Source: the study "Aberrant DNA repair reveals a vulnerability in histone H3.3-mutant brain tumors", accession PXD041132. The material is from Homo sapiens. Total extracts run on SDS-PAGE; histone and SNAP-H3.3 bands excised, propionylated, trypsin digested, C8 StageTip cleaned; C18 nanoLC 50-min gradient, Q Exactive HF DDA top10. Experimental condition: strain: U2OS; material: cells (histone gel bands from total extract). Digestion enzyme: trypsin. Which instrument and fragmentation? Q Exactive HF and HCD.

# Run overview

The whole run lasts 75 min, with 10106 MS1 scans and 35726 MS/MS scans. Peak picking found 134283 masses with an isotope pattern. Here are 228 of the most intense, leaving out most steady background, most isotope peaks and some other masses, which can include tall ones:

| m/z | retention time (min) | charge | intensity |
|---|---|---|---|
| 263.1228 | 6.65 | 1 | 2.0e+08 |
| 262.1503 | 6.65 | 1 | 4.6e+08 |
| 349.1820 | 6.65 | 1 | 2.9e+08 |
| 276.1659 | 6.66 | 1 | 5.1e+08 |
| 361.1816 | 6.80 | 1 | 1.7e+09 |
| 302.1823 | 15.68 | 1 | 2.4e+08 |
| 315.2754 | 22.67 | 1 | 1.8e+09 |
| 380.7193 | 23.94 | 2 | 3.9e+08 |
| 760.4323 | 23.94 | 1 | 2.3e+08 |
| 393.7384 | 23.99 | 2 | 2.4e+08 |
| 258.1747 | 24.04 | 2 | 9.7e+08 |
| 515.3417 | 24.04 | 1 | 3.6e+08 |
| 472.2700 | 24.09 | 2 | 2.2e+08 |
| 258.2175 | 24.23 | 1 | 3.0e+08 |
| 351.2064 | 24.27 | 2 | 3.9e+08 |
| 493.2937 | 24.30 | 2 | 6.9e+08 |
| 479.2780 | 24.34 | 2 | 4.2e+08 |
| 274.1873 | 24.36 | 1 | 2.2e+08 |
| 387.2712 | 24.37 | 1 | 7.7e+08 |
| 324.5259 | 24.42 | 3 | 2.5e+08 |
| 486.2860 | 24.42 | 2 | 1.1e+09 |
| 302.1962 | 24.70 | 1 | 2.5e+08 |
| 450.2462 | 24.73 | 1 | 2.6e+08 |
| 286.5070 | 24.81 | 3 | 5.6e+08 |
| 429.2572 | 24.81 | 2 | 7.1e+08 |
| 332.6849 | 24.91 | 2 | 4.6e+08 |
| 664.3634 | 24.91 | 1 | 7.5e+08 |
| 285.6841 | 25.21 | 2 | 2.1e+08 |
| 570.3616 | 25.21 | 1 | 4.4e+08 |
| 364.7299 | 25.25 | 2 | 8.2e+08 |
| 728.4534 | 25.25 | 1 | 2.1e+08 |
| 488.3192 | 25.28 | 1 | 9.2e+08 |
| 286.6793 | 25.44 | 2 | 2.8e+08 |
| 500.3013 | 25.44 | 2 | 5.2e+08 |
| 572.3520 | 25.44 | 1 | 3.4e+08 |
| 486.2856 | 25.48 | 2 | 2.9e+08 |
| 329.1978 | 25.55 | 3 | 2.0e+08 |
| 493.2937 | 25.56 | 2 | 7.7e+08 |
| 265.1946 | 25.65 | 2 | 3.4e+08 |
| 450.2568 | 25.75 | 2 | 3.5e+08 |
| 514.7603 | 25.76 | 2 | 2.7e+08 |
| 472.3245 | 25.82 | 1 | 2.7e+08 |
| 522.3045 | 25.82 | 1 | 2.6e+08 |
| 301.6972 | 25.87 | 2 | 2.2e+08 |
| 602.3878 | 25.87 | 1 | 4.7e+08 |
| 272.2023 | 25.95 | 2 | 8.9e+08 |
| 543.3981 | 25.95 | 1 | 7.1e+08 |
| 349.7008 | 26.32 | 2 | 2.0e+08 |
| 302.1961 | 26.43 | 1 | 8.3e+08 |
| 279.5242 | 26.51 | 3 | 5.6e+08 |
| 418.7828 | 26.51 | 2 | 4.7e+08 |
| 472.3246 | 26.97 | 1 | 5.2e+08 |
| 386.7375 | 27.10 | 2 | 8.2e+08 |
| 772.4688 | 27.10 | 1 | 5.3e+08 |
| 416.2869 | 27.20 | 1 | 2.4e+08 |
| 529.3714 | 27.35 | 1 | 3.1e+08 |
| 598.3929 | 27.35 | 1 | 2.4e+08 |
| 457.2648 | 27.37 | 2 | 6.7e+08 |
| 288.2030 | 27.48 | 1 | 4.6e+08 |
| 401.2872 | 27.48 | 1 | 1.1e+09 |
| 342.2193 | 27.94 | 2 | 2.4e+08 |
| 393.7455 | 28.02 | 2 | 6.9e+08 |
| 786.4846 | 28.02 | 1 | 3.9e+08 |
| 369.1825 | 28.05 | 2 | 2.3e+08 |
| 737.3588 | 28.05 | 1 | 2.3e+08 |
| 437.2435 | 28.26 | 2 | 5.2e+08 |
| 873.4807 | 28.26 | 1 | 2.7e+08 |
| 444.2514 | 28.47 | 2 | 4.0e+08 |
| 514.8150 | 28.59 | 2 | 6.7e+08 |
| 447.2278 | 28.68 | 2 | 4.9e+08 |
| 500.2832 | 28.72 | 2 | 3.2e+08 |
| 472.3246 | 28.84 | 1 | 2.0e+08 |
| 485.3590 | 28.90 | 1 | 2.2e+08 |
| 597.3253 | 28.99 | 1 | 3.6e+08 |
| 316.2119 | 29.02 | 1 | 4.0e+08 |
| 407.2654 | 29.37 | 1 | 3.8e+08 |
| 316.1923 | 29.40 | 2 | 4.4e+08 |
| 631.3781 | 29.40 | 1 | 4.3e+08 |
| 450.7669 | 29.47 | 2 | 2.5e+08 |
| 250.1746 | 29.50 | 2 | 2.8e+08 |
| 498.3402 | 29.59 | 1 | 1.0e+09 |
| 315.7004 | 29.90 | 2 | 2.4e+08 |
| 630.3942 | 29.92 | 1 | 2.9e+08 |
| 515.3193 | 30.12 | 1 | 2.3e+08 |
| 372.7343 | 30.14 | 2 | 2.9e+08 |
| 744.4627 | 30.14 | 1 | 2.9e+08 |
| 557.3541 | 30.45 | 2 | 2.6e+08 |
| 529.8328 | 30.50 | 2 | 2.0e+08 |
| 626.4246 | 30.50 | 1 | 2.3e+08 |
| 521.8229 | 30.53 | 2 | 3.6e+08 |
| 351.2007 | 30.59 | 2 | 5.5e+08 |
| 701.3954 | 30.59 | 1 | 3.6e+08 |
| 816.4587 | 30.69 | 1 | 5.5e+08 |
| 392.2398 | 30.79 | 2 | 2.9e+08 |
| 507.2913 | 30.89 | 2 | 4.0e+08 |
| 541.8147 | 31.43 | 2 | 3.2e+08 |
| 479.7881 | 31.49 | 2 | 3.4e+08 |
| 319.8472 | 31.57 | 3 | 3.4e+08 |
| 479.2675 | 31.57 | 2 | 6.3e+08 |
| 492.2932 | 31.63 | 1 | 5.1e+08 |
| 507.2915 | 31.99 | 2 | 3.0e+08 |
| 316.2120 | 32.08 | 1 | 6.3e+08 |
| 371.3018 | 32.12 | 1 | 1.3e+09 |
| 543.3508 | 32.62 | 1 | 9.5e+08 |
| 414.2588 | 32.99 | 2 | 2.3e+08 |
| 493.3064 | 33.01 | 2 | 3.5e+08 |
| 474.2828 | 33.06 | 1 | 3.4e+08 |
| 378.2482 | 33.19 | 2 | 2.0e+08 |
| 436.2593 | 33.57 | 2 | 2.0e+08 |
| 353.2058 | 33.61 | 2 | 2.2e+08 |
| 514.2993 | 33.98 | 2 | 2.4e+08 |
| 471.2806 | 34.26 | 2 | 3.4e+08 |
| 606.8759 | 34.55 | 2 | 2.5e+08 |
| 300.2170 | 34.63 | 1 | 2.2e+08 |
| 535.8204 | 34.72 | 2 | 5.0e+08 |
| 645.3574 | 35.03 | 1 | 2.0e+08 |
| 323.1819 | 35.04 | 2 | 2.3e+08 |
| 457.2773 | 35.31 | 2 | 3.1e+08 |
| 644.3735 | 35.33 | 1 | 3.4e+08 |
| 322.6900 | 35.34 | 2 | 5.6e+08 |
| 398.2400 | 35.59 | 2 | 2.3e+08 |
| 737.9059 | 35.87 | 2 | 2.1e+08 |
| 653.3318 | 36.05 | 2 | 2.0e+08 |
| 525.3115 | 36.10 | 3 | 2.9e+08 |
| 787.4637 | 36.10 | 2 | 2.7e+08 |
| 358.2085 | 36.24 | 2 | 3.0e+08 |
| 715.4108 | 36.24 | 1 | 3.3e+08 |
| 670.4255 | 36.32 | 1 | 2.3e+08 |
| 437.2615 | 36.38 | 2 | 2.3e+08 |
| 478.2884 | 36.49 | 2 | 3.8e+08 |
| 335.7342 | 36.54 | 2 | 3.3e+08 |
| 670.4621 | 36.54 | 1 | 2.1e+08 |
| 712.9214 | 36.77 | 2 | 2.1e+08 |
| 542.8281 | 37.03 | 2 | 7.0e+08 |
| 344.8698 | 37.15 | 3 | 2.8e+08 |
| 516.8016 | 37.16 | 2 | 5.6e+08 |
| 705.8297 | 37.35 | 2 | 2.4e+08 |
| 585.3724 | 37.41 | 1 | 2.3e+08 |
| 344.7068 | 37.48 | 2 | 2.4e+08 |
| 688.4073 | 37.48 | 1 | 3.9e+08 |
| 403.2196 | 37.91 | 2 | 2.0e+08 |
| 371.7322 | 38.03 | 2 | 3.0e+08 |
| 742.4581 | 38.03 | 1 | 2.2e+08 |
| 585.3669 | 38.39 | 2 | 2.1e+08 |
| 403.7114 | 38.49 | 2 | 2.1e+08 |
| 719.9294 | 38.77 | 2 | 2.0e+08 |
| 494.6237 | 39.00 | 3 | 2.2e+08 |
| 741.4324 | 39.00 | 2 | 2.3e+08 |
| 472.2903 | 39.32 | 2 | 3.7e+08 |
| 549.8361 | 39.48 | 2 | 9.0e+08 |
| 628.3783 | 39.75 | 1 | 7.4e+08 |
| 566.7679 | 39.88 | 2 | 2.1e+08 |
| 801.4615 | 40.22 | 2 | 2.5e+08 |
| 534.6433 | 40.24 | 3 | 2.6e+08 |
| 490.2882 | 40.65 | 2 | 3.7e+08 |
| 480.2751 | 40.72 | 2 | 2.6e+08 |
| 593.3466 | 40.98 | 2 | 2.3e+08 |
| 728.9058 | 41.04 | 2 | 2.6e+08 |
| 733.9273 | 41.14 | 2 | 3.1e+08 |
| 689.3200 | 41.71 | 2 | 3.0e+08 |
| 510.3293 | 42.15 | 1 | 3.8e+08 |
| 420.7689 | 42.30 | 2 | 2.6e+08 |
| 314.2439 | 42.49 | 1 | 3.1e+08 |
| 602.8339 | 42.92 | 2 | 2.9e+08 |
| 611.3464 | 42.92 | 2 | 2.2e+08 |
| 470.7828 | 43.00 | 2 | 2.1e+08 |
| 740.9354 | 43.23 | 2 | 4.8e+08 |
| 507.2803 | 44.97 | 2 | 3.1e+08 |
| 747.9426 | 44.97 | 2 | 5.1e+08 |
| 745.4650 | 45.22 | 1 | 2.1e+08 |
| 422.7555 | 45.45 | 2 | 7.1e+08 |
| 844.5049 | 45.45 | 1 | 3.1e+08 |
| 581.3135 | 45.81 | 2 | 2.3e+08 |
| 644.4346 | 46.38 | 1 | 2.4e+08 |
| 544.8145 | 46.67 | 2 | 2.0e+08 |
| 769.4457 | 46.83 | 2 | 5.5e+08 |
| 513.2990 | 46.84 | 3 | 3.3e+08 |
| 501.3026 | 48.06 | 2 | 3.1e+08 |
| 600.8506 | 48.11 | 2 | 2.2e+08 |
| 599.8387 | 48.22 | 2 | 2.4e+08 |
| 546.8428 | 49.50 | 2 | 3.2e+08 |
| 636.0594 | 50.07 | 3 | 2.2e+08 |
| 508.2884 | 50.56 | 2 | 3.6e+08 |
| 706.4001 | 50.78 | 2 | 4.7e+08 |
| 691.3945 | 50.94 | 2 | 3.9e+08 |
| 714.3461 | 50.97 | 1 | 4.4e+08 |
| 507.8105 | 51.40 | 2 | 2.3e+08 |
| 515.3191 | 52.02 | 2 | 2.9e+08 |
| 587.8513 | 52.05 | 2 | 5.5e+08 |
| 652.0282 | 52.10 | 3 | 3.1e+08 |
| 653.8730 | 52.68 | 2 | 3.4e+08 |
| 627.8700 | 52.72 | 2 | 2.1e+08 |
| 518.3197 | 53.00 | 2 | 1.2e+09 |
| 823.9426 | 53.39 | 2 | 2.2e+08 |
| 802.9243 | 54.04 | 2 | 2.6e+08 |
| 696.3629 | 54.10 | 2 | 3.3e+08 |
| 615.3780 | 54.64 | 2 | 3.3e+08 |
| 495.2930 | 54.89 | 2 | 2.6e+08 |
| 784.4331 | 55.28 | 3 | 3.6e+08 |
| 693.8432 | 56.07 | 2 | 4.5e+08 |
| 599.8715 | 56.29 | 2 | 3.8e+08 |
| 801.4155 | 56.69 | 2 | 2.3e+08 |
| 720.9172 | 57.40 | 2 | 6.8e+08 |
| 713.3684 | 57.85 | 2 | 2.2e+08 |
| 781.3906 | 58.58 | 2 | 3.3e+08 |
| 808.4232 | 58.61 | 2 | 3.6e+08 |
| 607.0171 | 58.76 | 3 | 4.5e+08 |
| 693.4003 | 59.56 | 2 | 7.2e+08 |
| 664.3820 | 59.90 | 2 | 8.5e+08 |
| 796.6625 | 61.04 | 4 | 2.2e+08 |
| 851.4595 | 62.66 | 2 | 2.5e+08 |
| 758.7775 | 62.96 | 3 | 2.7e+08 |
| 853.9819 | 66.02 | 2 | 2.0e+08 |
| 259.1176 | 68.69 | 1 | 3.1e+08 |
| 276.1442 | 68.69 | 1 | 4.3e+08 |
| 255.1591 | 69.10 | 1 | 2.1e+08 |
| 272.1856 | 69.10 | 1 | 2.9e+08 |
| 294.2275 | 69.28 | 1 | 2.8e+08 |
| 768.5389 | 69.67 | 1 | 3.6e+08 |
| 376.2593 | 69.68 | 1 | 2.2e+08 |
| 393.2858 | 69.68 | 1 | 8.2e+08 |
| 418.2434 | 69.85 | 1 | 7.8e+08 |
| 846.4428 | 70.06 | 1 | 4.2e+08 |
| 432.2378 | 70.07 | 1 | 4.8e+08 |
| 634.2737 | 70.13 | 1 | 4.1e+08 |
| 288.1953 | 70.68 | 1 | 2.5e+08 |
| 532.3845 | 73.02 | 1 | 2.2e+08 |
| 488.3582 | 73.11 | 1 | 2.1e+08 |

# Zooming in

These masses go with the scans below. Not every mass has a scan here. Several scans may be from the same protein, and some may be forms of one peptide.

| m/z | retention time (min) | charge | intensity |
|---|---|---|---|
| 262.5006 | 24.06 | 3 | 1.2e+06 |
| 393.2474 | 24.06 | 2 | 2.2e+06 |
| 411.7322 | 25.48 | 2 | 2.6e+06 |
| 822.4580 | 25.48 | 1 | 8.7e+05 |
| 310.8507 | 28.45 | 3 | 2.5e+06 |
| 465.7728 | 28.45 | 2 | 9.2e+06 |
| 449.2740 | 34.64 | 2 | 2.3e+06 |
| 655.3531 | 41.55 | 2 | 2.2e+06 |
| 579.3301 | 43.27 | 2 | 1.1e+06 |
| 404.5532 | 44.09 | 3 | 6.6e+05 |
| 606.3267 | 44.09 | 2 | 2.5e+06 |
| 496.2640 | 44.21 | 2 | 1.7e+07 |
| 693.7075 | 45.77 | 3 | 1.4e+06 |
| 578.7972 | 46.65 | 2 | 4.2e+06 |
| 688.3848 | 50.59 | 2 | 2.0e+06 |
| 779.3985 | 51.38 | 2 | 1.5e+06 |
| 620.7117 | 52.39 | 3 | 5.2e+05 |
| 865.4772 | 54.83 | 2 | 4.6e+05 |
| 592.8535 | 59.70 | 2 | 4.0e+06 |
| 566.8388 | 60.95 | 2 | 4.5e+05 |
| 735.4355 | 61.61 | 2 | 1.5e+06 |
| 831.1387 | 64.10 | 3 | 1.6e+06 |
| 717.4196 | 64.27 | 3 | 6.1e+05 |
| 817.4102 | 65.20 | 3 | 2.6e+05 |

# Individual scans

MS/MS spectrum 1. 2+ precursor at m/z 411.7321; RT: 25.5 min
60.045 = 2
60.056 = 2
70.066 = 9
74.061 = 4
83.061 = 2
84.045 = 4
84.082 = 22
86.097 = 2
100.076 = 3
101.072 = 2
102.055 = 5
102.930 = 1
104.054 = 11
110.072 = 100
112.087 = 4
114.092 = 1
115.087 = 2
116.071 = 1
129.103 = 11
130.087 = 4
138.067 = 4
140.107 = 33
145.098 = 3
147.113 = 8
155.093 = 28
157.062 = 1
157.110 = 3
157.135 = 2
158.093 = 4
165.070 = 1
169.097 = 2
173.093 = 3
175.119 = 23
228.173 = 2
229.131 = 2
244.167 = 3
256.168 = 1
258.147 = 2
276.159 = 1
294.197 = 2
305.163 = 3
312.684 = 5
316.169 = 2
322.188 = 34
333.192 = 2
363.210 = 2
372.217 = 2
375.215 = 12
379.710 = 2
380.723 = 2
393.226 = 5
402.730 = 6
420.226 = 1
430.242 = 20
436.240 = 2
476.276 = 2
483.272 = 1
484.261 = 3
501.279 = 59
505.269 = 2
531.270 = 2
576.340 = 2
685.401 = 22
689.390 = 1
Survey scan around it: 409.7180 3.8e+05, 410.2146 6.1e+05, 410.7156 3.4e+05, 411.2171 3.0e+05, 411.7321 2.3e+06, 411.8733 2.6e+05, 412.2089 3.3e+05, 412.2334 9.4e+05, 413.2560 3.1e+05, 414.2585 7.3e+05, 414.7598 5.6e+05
Proposed peptide: HK[+56.0262]APSAR, probability 90%
From: KH domain-containing, RNA-binding, signal transduction-associated protein 3 (KHDRBS3, O75525)
Peak annotations: 60.045 imm. S, 70.066 imm. P, 110.072 imm. H, 112.087 imm. R-NH3, 157.110 y1-H2O, 158.093 y1-NH3, 169.097 int(AP), 175.119 y1, 228.173 int(K[+56.0262]A-CO), 229.131 y2-NH3, 256.168 int(K[+56.0262]A), 294.197 a2, 305.163 b2-NH3, 322.188 b2, 333.192 y3, 375.215 b3-H2O, 393.226 b3, 402.730 parent-H2O++, 430.242 y4, 483.272 y5-H2O, 501.279 y5, 685.401 y6

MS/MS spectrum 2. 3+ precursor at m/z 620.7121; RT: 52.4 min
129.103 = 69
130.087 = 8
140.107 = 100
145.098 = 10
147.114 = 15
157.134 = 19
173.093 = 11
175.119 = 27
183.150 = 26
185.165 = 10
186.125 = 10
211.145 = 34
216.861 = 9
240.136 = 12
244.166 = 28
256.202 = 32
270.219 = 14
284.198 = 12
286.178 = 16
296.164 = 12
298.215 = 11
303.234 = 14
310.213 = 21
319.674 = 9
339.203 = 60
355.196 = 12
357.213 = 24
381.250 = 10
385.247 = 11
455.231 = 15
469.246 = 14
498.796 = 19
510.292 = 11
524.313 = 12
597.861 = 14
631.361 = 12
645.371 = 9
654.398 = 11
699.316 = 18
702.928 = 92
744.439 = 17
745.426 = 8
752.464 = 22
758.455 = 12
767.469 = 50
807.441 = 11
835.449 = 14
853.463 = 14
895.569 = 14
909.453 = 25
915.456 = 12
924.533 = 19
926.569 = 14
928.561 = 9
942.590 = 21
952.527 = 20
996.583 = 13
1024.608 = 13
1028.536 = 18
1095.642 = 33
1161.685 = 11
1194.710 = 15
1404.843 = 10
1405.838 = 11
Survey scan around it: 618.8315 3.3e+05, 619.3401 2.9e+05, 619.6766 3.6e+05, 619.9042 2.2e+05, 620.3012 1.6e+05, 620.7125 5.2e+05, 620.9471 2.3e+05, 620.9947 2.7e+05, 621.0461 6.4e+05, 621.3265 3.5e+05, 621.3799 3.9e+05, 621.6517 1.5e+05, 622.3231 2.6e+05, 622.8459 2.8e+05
Proposed peptide: ATK[+56.0262]VPLVAEKPLK[+56.0262]EPK, probability 90%
From: Glycine--tRNA ligase (GARS1, P41250)
Peak annotations: 129.103 y1-H2O, 130.087 y1-NH3, 145.098 a2, 147.114 y1, 173.093 b2, 244.166 y2, 284.198 int(LVA), 310.213 int(VPL), 339.203 b3-H2O, 355.196 y3-H2O, 357.213 b3, 381.250 int(K[+56.0262]VP), 385.247 int(TK[+56.0262]V), 510.292 int(PLVAE), 597.861 y10++, 654.398 y11++, 702.928 y12++, 752.464 y13++, 767.469 y6, 895.569 y7, 1024.608 y8, 1095.642 y9, 1194.710 y10, 1404.843 y12, 1405.838 y12 isotope

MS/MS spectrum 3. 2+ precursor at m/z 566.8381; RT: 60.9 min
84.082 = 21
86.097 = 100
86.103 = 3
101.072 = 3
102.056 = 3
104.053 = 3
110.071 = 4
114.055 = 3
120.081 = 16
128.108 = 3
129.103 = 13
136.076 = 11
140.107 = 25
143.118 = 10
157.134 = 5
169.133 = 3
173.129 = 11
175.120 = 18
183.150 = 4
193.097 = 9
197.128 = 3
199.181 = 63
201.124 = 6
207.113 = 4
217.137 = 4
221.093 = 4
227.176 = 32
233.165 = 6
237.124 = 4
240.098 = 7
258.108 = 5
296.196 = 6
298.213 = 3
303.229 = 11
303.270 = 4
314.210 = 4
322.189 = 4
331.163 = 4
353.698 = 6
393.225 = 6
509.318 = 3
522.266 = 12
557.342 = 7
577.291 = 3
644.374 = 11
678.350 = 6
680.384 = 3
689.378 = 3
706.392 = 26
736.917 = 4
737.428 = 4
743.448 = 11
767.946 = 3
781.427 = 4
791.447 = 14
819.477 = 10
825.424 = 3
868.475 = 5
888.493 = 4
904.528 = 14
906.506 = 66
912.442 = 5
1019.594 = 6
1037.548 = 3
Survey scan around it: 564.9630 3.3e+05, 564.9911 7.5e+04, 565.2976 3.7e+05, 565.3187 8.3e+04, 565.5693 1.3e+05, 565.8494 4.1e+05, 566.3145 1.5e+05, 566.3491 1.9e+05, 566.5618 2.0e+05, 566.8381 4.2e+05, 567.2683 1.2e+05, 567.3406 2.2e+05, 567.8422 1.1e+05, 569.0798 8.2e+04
Proposed peptide: LLSIK[+56.0262]EAFR, probability 90%
From: Condensin complex subunit 3 (NCAPG, Q9BPX3)
Peak annotations: 86.097 imm. L/I, 102.056 imm. E, 120.081 imm. F, 173.129 int(LS-CO), 175.120 y1, 199.181 a2, 201.124 int(LS), 227.176 b2, 296.196 b3-H2O, 298.213 int(IK[+56.0262]), 314.210 b3, 322.189 y2, 353.698 y5++, 393.225 y3, 522.266 y4, 706.392 y5, 819.477 y6, 888.493 y7-H2O, 906.506 y7, 1019.594 y8

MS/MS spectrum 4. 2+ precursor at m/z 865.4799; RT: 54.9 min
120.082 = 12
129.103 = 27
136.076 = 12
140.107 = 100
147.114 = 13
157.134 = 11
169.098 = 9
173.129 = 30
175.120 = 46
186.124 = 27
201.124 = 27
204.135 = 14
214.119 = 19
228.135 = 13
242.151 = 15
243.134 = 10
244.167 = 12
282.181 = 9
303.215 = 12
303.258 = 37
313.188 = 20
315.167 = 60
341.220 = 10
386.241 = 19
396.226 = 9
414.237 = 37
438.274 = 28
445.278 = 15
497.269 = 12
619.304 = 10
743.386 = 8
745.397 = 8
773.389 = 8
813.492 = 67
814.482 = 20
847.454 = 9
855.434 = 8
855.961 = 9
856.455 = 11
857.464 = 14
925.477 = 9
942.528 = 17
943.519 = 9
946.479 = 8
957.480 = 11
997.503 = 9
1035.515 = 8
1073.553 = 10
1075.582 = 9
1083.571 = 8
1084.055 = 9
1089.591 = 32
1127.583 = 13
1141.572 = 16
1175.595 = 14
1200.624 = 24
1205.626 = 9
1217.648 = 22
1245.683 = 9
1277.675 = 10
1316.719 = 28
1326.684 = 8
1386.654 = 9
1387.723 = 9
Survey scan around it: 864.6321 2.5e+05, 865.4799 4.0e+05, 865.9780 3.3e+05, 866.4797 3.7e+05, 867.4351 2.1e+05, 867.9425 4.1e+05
Proposed peptide: TVNVVQFEPSK[+56.0262]GAIGK, probability 90%
From: Glycine--tRNA ligase (GARS1, P41250)
Peak annotations: 120.082 imm. F, 129.103 y1-H2O, 147.114 y1, 173.129 a2, 186.124 y2-H2O, 201.124 b2, 204.135 y2, 242.151 int(GAI), 313.188 int(VNV), 315.167 b3, 386.241 a4, 396.226 b4-H2O, 414.237 b4, 445.278 y5, 813.492 y8, 942.528 y9, 997.503 b9-NH3, 1089.591 y10, 1200.624 y11-NH3, 1217.648 y11, 1316.719 y12

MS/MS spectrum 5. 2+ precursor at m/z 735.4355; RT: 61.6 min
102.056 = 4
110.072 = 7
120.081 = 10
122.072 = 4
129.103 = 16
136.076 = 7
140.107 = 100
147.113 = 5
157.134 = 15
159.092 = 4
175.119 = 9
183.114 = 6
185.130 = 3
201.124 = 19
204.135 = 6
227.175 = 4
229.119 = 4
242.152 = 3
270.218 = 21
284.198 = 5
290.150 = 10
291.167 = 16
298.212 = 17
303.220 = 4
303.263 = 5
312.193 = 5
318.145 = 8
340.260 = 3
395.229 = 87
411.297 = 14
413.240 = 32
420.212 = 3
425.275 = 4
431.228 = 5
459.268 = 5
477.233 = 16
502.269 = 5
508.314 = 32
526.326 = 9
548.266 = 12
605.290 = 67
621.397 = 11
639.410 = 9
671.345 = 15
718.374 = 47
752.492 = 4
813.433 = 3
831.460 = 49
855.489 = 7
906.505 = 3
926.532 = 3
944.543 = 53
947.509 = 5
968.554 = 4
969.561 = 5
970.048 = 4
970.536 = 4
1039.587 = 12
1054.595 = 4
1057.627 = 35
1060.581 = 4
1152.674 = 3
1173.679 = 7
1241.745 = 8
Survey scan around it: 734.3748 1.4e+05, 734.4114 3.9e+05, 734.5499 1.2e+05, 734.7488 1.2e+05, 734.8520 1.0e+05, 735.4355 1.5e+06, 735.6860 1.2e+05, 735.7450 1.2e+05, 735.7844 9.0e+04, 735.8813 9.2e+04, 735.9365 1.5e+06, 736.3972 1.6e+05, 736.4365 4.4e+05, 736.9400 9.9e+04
Proposed peptide: EVK[+56.0262]LLLLGAGESGK, probability 90%
From: Guanine nucleotide-binding protein G(i) subunit alpha-2 (GNAI2, P04899) (or a close relative)
Peak annotations: 102.056 a1, 129.103 y1-H2O, 147.113 y1, 201.124 a2, 204.135 y2, 227.175 int(LL), 229.119 b2, 242.152 int(LGA), 270.218 int(K[+56.0262]L-CO), 284.198 int(VK[+56.0262]), 291.167 y3, 298.212 int(K[+56.0262]L), 340.260 int(LLL), 395.229 b3-H2O, 411.297 int(K[+56.0262]LL), 413.240 b3, 420.212 y4, 477.233 y5, 508.314 b4-H2O, 526.326 b4, 548.266 y6, 605.290 y7, 621.397 b5-H2O, 639.410 b5, 718.374 y8, 752.492 b6, 831.460 y9, 926.532 y10-H2O, 944.543 y10, 1057.627 y11, 1241.745 y12

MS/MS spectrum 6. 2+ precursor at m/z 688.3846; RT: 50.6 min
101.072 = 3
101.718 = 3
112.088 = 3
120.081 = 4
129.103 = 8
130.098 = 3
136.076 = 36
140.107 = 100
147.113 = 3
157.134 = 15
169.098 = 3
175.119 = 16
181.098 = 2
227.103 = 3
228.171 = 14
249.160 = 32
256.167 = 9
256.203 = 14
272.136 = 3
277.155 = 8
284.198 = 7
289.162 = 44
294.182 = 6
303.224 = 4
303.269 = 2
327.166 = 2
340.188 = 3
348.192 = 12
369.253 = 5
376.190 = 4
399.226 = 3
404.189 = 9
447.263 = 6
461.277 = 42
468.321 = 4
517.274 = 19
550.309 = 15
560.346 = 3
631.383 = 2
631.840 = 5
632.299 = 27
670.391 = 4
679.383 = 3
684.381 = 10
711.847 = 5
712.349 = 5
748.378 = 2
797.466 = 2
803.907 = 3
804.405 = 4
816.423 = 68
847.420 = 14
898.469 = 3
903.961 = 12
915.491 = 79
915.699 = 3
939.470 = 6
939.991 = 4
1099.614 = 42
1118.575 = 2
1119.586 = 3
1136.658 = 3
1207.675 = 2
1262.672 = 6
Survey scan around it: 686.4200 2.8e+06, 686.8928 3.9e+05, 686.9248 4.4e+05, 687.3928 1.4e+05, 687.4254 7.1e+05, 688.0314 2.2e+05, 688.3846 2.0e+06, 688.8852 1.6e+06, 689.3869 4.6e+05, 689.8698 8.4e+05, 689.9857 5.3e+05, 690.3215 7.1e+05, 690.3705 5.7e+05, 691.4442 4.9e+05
Proposed peptide: IYK[+56.0262]VK[+56.0262]DLDNR, probability 90%
From: Dolichyl-diphosphooligosaccharide--protein glycosyltransferase subunit STT3A (STT3A, P46977)
Peak annotations: 112.088 imm. R-NH3, 136.076 imm. Y, 175.119 y1, 249.160 a2, 256.203 int(K[+56.0262]V-CO), 272.136 y2-NH3, 277.155 b2, 284.198 int(K[+56.0262]V), 289.162 y2, 348.192 int(YK[+56.0262]), 399.226 int(VK[+56.0262]D), 404.189 y3, 447.263 int(YK[+56.0262]V), 461.277 b3, 468.321 int(K[+56.0262]VK[+56.0262]), 517.274 y4, 550.309 y8++, 560.346 b4, 631.383 int(YK[+56.0262]VK[+56.0262]), 631.840 y9++, 632.299 y5, 679.383 parent-H2O++, 816.423 y6, 898.469 y7-NH3, 915.491 y7, 1099.614 y8, 1262.672 y9

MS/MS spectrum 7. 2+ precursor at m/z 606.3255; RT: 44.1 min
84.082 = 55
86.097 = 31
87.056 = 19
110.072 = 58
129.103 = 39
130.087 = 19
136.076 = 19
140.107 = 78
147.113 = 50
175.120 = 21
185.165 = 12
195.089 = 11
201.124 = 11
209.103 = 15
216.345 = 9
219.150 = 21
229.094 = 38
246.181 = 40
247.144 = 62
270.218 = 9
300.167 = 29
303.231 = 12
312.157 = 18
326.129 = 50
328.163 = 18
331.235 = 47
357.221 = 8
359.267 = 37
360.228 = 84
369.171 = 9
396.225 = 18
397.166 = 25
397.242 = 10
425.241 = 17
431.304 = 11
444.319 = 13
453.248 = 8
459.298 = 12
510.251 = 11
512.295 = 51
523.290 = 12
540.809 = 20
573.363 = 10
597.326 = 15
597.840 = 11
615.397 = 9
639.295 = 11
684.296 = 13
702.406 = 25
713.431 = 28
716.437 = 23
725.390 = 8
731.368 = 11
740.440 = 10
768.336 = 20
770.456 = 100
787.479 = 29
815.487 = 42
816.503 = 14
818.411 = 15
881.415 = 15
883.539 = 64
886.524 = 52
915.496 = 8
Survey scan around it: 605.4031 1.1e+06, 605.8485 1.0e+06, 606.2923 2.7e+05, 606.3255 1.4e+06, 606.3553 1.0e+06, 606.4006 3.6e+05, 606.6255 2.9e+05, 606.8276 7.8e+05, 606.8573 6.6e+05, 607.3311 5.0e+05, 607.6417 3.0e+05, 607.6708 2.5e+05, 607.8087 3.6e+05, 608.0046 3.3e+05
Proposed peptide: MGHALEEIK[+56.0262]K, probability 90%
From: KH domain-containing, RNA-binding, signal transduction-associated protein 3 (KHDRBS3, O75525)
Peak annotations: 84.082 imm. K-NH3, 86.097 imm. L/I, 110.072 imm. H, 129.103 y1-H2O, 130.087 y1-NH3, 147.113 y1, 326.129 b3, 331.235 y2, 369.171 a4, 397.166 b4, 444.319 y3, 510.251 b5, 512.295 y8++, 540.809 y9++, 573.363 y4, 597.326 parent-H2O++, 639.295 b6, 702.406 y5, 768.336 b7, 815.487 y6, 881.415 b8, 886.524 y7

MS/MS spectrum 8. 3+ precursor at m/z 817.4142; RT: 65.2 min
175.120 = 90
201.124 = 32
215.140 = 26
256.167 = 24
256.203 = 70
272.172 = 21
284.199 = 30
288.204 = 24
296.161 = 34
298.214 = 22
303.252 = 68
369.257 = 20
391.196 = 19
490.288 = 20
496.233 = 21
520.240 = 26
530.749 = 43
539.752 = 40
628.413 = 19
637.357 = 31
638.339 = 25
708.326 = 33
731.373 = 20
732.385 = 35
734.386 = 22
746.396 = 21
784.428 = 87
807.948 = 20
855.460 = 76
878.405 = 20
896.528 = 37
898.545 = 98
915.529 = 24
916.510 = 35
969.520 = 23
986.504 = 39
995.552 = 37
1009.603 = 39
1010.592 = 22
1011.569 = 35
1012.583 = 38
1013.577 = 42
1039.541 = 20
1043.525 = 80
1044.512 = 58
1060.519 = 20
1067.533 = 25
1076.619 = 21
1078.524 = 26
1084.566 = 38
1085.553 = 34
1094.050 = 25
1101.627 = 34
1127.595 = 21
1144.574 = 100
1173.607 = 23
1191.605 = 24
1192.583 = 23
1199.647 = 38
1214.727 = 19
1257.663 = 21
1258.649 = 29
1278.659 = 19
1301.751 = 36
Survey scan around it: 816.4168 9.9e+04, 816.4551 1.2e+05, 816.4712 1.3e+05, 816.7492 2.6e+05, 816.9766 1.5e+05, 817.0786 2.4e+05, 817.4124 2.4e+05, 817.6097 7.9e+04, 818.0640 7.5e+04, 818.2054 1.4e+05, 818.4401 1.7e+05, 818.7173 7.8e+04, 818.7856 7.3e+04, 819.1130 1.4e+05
Proposed peptide: IGPQHQAGSDSLLTGMAFFK[+56.0262]MR as its M+2 isotope, probability 90%
From: CCR4-NOT transcription complex subunit 7 (CNOT7, Q9UIV1)
Peak annotations: 175.120 y1, 490.288 y3, 496.233 b10++, 530.749 b11-H2O++, 539.752 b11++, 637.357 y4, 732.385 b7, 784.428 y5, 855.460 y6, 986.504 y7, 1043.525 y8, 1144.574 y9, 1191.605 b12, 1257.663 y10

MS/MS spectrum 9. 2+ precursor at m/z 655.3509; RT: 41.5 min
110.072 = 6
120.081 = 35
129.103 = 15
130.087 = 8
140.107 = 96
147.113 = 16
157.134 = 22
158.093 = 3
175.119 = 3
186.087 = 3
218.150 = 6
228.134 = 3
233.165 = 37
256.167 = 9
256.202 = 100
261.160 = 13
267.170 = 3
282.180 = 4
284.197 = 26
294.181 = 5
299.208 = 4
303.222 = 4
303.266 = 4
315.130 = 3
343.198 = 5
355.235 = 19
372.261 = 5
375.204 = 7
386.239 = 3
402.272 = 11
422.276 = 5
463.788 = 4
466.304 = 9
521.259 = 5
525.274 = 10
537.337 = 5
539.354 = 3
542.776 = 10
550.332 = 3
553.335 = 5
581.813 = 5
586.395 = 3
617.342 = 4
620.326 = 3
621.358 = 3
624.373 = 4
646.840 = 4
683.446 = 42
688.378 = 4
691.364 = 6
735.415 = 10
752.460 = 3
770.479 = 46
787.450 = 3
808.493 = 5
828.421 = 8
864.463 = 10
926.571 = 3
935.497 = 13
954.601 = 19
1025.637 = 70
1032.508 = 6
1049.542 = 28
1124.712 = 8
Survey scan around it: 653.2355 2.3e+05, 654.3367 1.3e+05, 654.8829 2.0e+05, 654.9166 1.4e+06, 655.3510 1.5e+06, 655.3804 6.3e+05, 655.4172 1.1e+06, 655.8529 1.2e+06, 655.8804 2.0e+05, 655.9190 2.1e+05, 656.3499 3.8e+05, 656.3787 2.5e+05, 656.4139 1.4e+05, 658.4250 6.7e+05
Proposed peptide: FLNAENAQKFK, probability 99%
From: Ran-specific GTPase-activating protein (RANBP1, P43487)
Peak annotations: 120.081 imm. F, 129.103 y1-H2O, 130.087 y1-NH3, 147.113 y1, 233.165 a2, 261.160 b2, 294.181 y2, 315.130 int(NAE), 375.204 b3, 422.276 y3, 525.274 y9++, 550.332 y4, 581.813 y10++, 646.840 parent-NH3++, 735.415 y6, 864.463 y7, 935.497 y8, 1032.508 y9-NH3, 1049.542 y9

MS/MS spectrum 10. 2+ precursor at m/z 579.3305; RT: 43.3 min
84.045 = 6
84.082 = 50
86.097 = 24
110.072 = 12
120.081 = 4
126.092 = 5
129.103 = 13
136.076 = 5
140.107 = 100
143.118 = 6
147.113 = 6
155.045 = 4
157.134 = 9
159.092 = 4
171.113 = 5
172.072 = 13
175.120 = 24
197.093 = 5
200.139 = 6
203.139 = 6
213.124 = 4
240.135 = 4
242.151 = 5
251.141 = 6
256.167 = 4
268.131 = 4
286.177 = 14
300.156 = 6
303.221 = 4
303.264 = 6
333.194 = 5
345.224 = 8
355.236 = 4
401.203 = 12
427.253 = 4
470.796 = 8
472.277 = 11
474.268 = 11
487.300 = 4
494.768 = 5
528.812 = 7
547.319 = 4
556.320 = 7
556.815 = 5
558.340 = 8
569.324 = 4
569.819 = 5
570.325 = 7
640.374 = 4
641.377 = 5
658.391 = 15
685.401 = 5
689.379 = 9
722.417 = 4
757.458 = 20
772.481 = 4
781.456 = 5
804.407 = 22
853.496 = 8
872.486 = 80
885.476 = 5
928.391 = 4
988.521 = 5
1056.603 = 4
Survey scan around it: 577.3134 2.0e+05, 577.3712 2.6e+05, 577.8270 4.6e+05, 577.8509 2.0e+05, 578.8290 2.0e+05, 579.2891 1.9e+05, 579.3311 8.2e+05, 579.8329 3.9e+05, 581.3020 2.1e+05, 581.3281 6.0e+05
Proposed peptide: TK[+56.0262]DVK[+56.0262]EAVR, probability 90%
From: Condensin complex subunit 3 (NCAPG, Q9BPX3)
Peak annotations: 84.045 imm. E-H2O, 175.120 y1, 286.177 b2, 300.156 int(EAV), 345.224 y3, 401.203 b3, 474.268 y4, 528.812 y8++, 570.325 parent-H2O++, 640.374 y5-H2O, 658.391 y5, 757.458 y6, 872.486 y7, 1056.603 y8

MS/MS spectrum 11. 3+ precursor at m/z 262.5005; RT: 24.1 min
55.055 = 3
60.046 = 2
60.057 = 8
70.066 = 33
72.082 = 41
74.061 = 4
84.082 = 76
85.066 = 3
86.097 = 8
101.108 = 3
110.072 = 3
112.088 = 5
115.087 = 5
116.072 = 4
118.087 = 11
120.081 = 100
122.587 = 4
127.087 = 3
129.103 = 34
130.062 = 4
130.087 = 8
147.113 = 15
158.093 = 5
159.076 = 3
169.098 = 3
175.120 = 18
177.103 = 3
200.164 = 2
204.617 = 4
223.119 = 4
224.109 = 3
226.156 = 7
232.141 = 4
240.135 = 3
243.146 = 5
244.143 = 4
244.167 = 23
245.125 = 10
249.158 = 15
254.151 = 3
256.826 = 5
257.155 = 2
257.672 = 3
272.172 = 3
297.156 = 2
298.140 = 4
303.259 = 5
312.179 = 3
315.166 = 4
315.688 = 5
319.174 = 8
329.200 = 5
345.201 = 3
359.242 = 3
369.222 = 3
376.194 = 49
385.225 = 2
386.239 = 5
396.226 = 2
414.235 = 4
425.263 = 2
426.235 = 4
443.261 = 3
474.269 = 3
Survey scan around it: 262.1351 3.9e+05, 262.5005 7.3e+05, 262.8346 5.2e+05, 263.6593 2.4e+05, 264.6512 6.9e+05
Proposed peptide: KGEKVPK, probability 95%
From: Non-histone chromosomal protein HMG-17 (HMGN2, P05204)
Peak annotations: 70.066 imm. P, 72.082 imm. V, 74.061 y1++, 84.082 imm. K-NH3, 101.108 a1, 122.587 y2++, 129.103 y1-H2O, 130.087 y1-NH3, 147.113 y1, 169.098 b2-NH3, 226.156 y2-H2O, 244.167 y2, 256.826 parent-NH3+++, 297.156 b3-H2O, 298.140 b3-NH3, 315.166 b3, 329.200 y6++, 414.235 int(GEKV), 426.235 b4-NH3, 443.261 b4

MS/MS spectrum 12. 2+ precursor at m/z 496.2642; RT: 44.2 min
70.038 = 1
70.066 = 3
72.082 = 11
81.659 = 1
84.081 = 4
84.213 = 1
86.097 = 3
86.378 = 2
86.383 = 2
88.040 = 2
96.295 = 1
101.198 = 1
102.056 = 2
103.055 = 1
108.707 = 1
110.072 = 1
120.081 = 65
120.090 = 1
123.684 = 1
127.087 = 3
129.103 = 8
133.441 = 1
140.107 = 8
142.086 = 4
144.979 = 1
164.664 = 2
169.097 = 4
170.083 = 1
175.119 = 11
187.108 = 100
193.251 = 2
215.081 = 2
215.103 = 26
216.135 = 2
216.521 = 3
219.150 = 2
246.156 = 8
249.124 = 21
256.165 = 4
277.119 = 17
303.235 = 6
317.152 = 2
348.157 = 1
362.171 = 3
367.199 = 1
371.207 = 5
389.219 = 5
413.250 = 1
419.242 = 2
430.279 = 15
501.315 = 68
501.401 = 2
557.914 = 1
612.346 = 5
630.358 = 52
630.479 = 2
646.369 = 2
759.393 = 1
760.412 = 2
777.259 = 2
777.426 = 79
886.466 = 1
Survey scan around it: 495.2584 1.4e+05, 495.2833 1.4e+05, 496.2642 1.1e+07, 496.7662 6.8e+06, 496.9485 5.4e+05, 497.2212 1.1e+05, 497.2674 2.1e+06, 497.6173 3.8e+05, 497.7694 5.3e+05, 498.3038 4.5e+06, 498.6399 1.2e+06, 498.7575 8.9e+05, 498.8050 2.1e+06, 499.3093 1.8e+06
Proposed peptide: DVFEAK[+56.0262]AR, probability 90%
From: Inosine-5'-monophosphate dehydrogenase 2 (IMPDH2, P12268)
Peak annotations: 72.082 imm. V, 88.040 a1, 102.056 imm. E, 120.081 imm. F, 175.119 y1, 187.108 a2, 215.103 b2, 246.156 y2, 249.124 int(FE-CO), 256.165 int(AK[+56.0262]), 277.119 int(FE), 348.157 int(FEA), 362.171 b3, 389.219 y6++, 413.250 y3-NH3, 430.279 y3, 501.315 y4, 612.346 y5-H2O, 630.358 y5, 777.426 y6

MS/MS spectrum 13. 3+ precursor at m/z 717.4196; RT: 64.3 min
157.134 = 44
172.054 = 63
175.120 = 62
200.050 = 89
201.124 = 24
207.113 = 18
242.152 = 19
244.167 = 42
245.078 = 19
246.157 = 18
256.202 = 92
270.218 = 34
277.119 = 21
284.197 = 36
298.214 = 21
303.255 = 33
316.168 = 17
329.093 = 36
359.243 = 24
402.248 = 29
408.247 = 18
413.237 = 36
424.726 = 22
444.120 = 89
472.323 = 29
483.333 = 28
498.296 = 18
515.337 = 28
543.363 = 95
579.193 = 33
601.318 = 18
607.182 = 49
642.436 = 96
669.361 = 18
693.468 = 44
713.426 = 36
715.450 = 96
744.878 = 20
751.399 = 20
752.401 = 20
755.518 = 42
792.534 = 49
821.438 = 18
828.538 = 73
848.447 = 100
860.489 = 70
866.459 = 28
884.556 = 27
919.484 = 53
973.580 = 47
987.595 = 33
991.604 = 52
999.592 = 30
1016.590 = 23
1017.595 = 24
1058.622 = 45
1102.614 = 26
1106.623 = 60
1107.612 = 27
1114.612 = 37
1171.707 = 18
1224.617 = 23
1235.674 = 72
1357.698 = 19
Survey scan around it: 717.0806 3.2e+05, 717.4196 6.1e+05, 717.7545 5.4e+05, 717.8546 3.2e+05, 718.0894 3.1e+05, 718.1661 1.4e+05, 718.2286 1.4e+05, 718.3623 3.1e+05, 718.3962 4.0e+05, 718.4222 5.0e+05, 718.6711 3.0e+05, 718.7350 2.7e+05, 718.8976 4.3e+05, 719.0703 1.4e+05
Proposed peptide: K[+56.0262]GKLPIVNEDDELVAIIAR as its M+1 isotope, probability 30%; else KGK[+56.0262]LPIVNEDDELVAIIAR as its M+1 isotope, probability 10%; else something unlisted, probability 60%
Same sequence; the site is what is uncertain.
From: Inosine-5'-monophosphate dehydrogenase 2 (IMPDH2, P12268), if the peptide is right
Peak annotations for the leading candidate: 157.134 a1, 175.120 y1, 242.152 b2, 246.157 y2, 284.197 int(LVA), 298.214 int(AII), 359.243 y3, 472.323 y4, 483.333 b4, 543.363 y5, 642.436 y6, 693.468 b6, 755.518 y7, 792.534 b7, 884.556 y8, 999.592 y9, 1017.595 b9-H2O, 1114.612 y10, 1357.698 y12

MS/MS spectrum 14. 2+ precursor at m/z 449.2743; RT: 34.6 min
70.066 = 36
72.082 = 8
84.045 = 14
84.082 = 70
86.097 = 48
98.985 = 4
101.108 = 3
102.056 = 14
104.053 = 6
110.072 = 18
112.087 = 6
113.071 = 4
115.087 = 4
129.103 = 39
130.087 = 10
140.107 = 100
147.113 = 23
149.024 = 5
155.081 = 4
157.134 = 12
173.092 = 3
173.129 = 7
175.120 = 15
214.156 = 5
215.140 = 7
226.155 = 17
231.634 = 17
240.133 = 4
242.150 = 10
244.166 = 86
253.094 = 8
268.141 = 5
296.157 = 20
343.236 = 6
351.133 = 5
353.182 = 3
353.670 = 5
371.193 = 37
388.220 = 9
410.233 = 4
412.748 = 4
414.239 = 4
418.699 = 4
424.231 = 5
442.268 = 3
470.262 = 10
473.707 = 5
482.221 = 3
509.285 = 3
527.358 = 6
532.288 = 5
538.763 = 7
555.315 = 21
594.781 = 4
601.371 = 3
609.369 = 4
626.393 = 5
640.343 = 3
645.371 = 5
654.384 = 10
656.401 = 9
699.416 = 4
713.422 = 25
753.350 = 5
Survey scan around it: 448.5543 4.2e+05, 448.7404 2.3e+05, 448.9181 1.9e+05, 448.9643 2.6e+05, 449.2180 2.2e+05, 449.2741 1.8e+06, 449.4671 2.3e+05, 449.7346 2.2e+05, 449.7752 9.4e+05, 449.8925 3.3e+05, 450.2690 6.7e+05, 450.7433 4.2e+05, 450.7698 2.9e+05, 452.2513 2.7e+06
Compared with scan 11, the neutral mass is about 112.05 Da heavier. The peaks in common include that scan's y1 and y2. Moved by the same mass: scan 11's b4 to 555.315.
Proposed peptide: K[+56.0262]GEK[+56.0262]VPK, probability 75%; else [+56.0262]-KGEK[+56.0262]VPK, probability 15%
Same sequence; the site is what is uncertain.
From: Non-histone chromosomal protein HMG-17 (HMGN2, P05204)
Peak annotations for the leading candidate: 70.066 imm. P, 72.082 imm. V, 84.045 imm. E-H2O, 84.082 imm. K-NH3, 101.108 imm. K, 102.056 imm. E, 129.103 y1-H2O, 130.087 y1-NH3, 147.113 y1, 157.134 a1, 214.156 a2, 226.155 y2-H2O, 242.150 b2, 244.166 y2, 343.236 y3, 353.182 b3-H2O, 371.193 b3, 470.262 int(GEK[+56.0262]V), 527.358 y4, 555.315 b4, 626.393 a5, 654.384 b5, 656.401 y5, 713.422 y6

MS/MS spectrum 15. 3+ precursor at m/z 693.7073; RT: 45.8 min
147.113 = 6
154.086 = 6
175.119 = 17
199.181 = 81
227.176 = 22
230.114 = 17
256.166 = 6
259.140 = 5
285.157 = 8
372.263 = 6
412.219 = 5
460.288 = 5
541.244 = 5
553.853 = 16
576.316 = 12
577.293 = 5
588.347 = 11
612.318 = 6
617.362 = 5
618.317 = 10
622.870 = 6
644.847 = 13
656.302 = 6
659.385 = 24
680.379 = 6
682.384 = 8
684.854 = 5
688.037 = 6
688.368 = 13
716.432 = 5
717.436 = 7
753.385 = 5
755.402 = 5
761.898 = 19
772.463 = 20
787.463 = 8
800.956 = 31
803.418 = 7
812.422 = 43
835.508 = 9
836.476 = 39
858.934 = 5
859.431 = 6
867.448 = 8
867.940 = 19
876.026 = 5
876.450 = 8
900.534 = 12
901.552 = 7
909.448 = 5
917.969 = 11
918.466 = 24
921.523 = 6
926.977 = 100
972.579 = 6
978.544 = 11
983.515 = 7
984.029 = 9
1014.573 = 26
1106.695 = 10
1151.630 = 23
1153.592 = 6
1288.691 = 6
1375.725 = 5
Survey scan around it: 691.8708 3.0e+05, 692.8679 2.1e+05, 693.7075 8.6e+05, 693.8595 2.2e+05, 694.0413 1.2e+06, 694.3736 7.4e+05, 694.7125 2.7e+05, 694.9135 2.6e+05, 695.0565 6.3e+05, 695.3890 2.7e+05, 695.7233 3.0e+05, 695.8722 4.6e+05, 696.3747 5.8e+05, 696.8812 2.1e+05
Proposed peptide: LITQTFSHHNQLAQK[+56.0262]TR, probability 90%
From: Nuclear migration protein nudC (NUDC, Q9Y266)
Peak annotations: 175.119 y1, 199.181 a2, 227.176 b2, 230.114 int(TQ), 259.140 y2-NH3, 460.288 y3, 576.316 y9++, 588.347 y4, 618.317 y15+++, 644.847 y10++, 659.385 y5, 688.037 parent-NH3+++, 688.368 y11++, 753.385 y12-NH3++, 761.898 y12++, 772.463 y6, 803.418 y13-H2O++, 812.422 y13++, 867.448 y14-H2O++, 867.940 y14-NH3++, 876.450 y14++, 900.534 y7, 917.969 y15-H2O++, 918.466 y15-NH3++, 926.977 y15++, 983.515 y16++, 1014.573 y8, 1151.630 y9, 1288.691 y10, 1375.725 y11

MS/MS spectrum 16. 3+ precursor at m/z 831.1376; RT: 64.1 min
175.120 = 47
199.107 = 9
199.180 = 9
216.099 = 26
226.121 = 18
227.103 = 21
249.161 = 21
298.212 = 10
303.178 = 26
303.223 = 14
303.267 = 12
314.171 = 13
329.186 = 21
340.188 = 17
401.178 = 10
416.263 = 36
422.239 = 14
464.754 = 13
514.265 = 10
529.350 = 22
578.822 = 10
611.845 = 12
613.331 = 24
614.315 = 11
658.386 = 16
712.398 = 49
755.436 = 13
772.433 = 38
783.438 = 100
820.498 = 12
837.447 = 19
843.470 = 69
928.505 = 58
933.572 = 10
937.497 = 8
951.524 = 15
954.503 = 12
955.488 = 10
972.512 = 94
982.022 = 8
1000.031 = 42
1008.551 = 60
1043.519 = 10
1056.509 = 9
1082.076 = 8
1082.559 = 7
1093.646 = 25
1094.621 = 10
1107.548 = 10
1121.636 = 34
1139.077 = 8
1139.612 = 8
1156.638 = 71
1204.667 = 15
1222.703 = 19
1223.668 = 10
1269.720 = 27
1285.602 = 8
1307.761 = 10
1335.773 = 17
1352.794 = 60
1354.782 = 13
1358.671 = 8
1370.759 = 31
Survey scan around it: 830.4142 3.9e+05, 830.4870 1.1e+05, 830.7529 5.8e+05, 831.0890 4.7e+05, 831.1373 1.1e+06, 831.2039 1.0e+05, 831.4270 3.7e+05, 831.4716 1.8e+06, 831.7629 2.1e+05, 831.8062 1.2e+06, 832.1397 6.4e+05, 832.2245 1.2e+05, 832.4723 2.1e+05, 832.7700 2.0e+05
Proposed peptide: REDLVVAPAGITLK[+56.0262]EANEILQR, probability 90%
From: Inosine-5'-monophosphate dehydrogenase 2 (IMPDH2, P12268)
Peak annotations: 175.120 y1, 226.121 int(PAG), 298.212 int(LK[+56.0262]), 303.178 y2, 314.171 int(K[+56.0262]E), 401.178 b3, 416.263 y3, 422.239 y7++, 514.265 b4, 529.350 y4, 578.822 y9++, 611.845 b12++, 613.331 b5, 658.386 y5, 712.398 b6, 772.433 y6, 783.438 b7, 843.470 y7, 951.524 b9, 954.503 y8-H2O, 955.488 y8-NH3, 972.512 y8, 982.022 b18++, 1008.551 b10, 1093.646 a11, 1094.621 y20-H2O++, 1121.636 b11, 1139.612 y9-NH3, 1156.638 y9, 1204.667 b12-H2O, 1269.720 y10, 1335.773 b13, 1370.759 y11

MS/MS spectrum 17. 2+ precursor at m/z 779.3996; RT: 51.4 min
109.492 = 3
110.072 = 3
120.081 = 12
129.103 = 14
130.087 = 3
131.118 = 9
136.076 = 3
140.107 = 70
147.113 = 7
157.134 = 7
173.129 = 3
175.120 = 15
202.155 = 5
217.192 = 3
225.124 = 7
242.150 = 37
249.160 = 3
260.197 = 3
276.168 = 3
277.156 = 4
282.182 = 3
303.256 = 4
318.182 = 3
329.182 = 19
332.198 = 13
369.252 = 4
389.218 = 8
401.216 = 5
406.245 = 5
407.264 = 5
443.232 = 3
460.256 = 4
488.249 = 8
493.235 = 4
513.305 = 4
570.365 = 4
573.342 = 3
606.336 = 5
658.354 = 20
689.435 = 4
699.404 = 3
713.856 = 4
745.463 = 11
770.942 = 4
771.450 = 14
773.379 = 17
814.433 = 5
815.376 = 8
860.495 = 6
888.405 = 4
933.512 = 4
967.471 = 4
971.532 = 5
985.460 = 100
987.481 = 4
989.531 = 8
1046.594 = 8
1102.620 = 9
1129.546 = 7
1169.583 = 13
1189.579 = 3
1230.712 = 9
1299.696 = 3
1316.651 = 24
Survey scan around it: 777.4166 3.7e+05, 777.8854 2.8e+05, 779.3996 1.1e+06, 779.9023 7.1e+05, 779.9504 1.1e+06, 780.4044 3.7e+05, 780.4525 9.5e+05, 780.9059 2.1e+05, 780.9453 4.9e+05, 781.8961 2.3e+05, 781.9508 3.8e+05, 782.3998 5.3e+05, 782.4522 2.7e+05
Proposed peptide: IQFK[+56.0262]PDDGISPER, probability 90%
From: Far upstream element-binding protein 3 (FUBP3, Q96I24)
Peak annotations: 120.081 imm. F, 175.120 y1, 225.124 b2-NH3, 242.150 b2, 282.182 int(K[+56.0262]P), 332.198 int(FK[+56.0262]), 389.218 b3, 401.216 y3, 460.256 int(QFK[+56.0262]), 488.249 y4, 493.235 y9++, 573.342 b4, 658.354 y6, 713.856 y12-H2O++, 773.379 y7, 888.405 y8, 985.460 y9, 1169.583 y10, 1316.651 y11

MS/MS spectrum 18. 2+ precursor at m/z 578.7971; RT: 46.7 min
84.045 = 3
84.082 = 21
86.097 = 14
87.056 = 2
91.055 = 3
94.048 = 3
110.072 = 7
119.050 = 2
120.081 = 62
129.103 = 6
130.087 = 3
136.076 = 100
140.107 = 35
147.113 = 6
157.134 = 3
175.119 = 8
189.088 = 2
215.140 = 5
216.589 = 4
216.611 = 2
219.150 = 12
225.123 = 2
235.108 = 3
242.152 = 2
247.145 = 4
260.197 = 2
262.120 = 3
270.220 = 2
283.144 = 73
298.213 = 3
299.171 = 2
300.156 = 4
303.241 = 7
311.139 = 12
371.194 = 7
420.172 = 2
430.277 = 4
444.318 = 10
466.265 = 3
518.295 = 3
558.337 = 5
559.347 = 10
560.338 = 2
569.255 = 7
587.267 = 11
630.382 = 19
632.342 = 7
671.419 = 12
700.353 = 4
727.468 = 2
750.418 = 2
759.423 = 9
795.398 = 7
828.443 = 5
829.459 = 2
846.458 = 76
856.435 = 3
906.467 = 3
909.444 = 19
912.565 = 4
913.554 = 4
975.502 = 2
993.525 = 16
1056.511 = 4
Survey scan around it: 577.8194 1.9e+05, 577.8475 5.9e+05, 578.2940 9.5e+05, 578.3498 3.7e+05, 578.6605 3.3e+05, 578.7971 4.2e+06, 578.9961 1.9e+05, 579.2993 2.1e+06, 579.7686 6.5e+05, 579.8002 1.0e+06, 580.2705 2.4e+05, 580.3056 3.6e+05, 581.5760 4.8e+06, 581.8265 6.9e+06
Proposed peptide: YFSEADK[+56.0262]IK, probability 90%
From: Inosine-5'-monophosphate dehydrogenase 2 (IMPDH2, P12268)
Peak annotations: 84.045 imm. E-H2O, 84.082 imm. K-NH3, 86.097 imm. L/I, 120.081 imm. F, 129.103 y1-H2O, 130.087 y1-NH3, 136.076 imm. Y, 147.113 y1, 235.108 int(FS), 260.197 y2, 270.220 int(K[+56.0262]I-CO), 283.144 a2, 298.213 int(K[+56.0262]I), 300.156 int(DK[+56.0262]), 311.139 b2, 371.194 int(ADK[+56.0262]), 444.318 y3, 559.347 y4, 630.382 y5, 759.423 y6, 828.443 y7-H2O, 846.458 y7, 993.525 y8

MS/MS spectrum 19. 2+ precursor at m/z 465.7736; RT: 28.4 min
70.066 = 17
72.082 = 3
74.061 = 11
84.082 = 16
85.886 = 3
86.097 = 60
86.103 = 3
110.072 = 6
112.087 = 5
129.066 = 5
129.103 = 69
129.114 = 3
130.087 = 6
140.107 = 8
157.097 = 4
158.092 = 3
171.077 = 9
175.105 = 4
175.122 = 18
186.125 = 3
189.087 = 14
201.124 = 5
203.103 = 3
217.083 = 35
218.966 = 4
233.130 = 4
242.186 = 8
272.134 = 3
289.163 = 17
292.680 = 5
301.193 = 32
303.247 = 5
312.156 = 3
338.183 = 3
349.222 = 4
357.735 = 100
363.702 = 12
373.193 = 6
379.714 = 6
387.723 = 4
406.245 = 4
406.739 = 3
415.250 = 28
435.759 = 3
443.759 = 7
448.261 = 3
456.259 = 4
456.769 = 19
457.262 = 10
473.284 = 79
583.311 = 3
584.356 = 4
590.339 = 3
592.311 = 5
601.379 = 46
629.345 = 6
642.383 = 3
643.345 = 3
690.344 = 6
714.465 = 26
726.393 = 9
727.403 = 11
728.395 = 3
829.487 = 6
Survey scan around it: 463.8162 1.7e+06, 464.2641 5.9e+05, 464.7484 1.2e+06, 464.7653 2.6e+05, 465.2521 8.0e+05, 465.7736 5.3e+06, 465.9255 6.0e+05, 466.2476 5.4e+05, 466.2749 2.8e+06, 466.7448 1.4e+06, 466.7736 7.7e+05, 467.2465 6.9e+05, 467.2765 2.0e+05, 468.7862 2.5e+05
Proposed peptide: TDLKK[+56.0262]NR, probability 90%
From: Inosine-5'-monophosphate dehydrogenase 2 (IMPDH2, P12268) (or a close relative)
Peak annotations: 74.061 a1, 84.082 imm. K-NH3, 86.097 imm. L/I, 112.087 imm. R-NH3, 129.114 imm. R, 158.092 y1-NH3, 175.122 y1, 189.087 a2, 217.083 b2, 242.186 int(LK), 272.134 y2-NH3, 289.163 y2, 292.680 y4-NH3++, 301.193 y4++, 312.156 b3-H2O, 349.222 y5-NH3++, 357.735 y5++, 406.245 y6-H2O++, 406.739 y6-NH3++, 415.250 y6++, 456.259 y3-NH3, 456.769 parent-H2O++, 457.262 parent-NH3++, 473.284 y3, 584.356 y4-NH3, 601.379 y4, 642.383 b5, 714.465 y5, 829.487 y6

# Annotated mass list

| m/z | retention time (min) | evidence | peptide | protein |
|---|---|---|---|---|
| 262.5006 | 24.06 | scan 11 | KGEKVPK | HMGN2 |
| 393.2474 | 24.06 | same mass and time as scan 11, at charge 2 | KGEKVPK | HMGN2 |
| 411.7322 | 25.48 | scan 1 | HK[+56.0262]APSAR | KHDRBS3 |
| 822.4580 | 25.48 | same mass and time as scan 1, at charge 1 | HK[+56.0262]APSAR | KHDRBS3 |
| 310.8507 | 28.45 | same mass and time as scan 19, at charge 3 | TDLKK[+56.0262]NR | IMPDH2 (or a close relative) |
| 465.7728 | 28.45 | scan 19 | TDLKK[+56.0262]NR | IMPDH2 (or a close relative) |
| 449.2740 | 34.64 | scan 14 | K[+56.0262]GEK[+56.0262]VPK (site uncertain) | HMGN2 |
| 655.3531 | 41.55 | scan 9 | FLNAENAQKFK | RANBP1 |
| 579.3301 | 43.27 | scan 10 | TK[+56.0262]DVK[+56.0262]EAVR | NCAPG |
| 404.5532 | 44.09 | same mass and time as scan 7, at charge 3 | MGHALEEIK[+56.0262]K | KHDRBS3 |
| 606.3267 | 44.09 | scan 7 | MGHALEEIK[+56.0262]K | KHDRBS3 |
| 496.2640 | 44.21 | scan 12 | DVFEAK[+56.0262]AR | IMPDH2 |
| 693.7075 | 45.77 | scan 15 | LITQTFSHHNQLAQK[+56.0262]TR | NUDC |
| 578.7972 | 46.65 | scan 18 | YFSEADK[+56.0262]IK | IMPDH2 |
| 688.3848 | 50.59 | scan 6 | IYK[+56.0262]VK[+56.0262]DLDNR | STT3A |
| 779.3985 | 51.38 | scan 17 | IQFK[+56.0262]PDDGISPER | FUBP3 |
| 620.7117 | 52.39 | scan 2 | ATK[+56.0262]VPLVAEKPLK[+56.0262]EPK | GARS1 |
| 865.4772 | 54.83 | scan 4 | TVNVVQFEPSK[+56.0262]GAIGK | GARS1 |
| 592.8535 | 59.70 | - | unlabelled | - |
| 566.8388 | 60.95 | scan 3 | LLSIK[+56.0262]EAFR | NCAPG |
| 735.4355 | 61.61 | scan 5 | EVK[+56.0262]LLLLGAGESGK | GNAI2 (or a close relative) |
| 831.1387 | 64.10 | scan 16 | REDLVVAPAGITLK[+56.0262]EANEILQR | IMPDH2 |
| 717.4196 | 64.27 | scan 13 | K[+56.0262]GKLPIVNEDDELVAIIAR as its M+1 isotope (only a guess) | IMPDH2, if the peptide is right |
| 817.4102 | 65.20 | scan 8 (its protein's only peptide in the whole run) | IGPQHQAGSDSLLTGMAFFK[+56.0262]MR as its M+2 isotope | CNOT7 (rests on one peptide) |

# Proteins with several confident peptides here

- Scans 1 and 7: 2 peptides of KH domain-containing, RNA-binding, signal transduction-associated protein 3 (KHDRBS3, O75525). These scans cover residues 144-153 and 326-332 of its 346 residues.
- Scans 2 and 4: 2 peptides of Glycine--tRNA ligase (GARS1, P41250). These scans cover residues 475-506 of its 739 residues.
- Scans 3 and 10: 2 peptides of Condensin complex subunit 3 (NCAPG, Q9BPX3). These scans cover residues 7-15 and 217-225 of its 1015 residues.
- Scans 12, 16, 18 and 19: 4 peptides of Inosine-5'-monophosphate dehydrogenase 2 (IMPDH2, P12268). These scans cover residues 129-136, 182-203, 225-231 and 430-438 of its 514 residues. 1 of the peptides could also come from a close relative. Scan 13 may belong here too.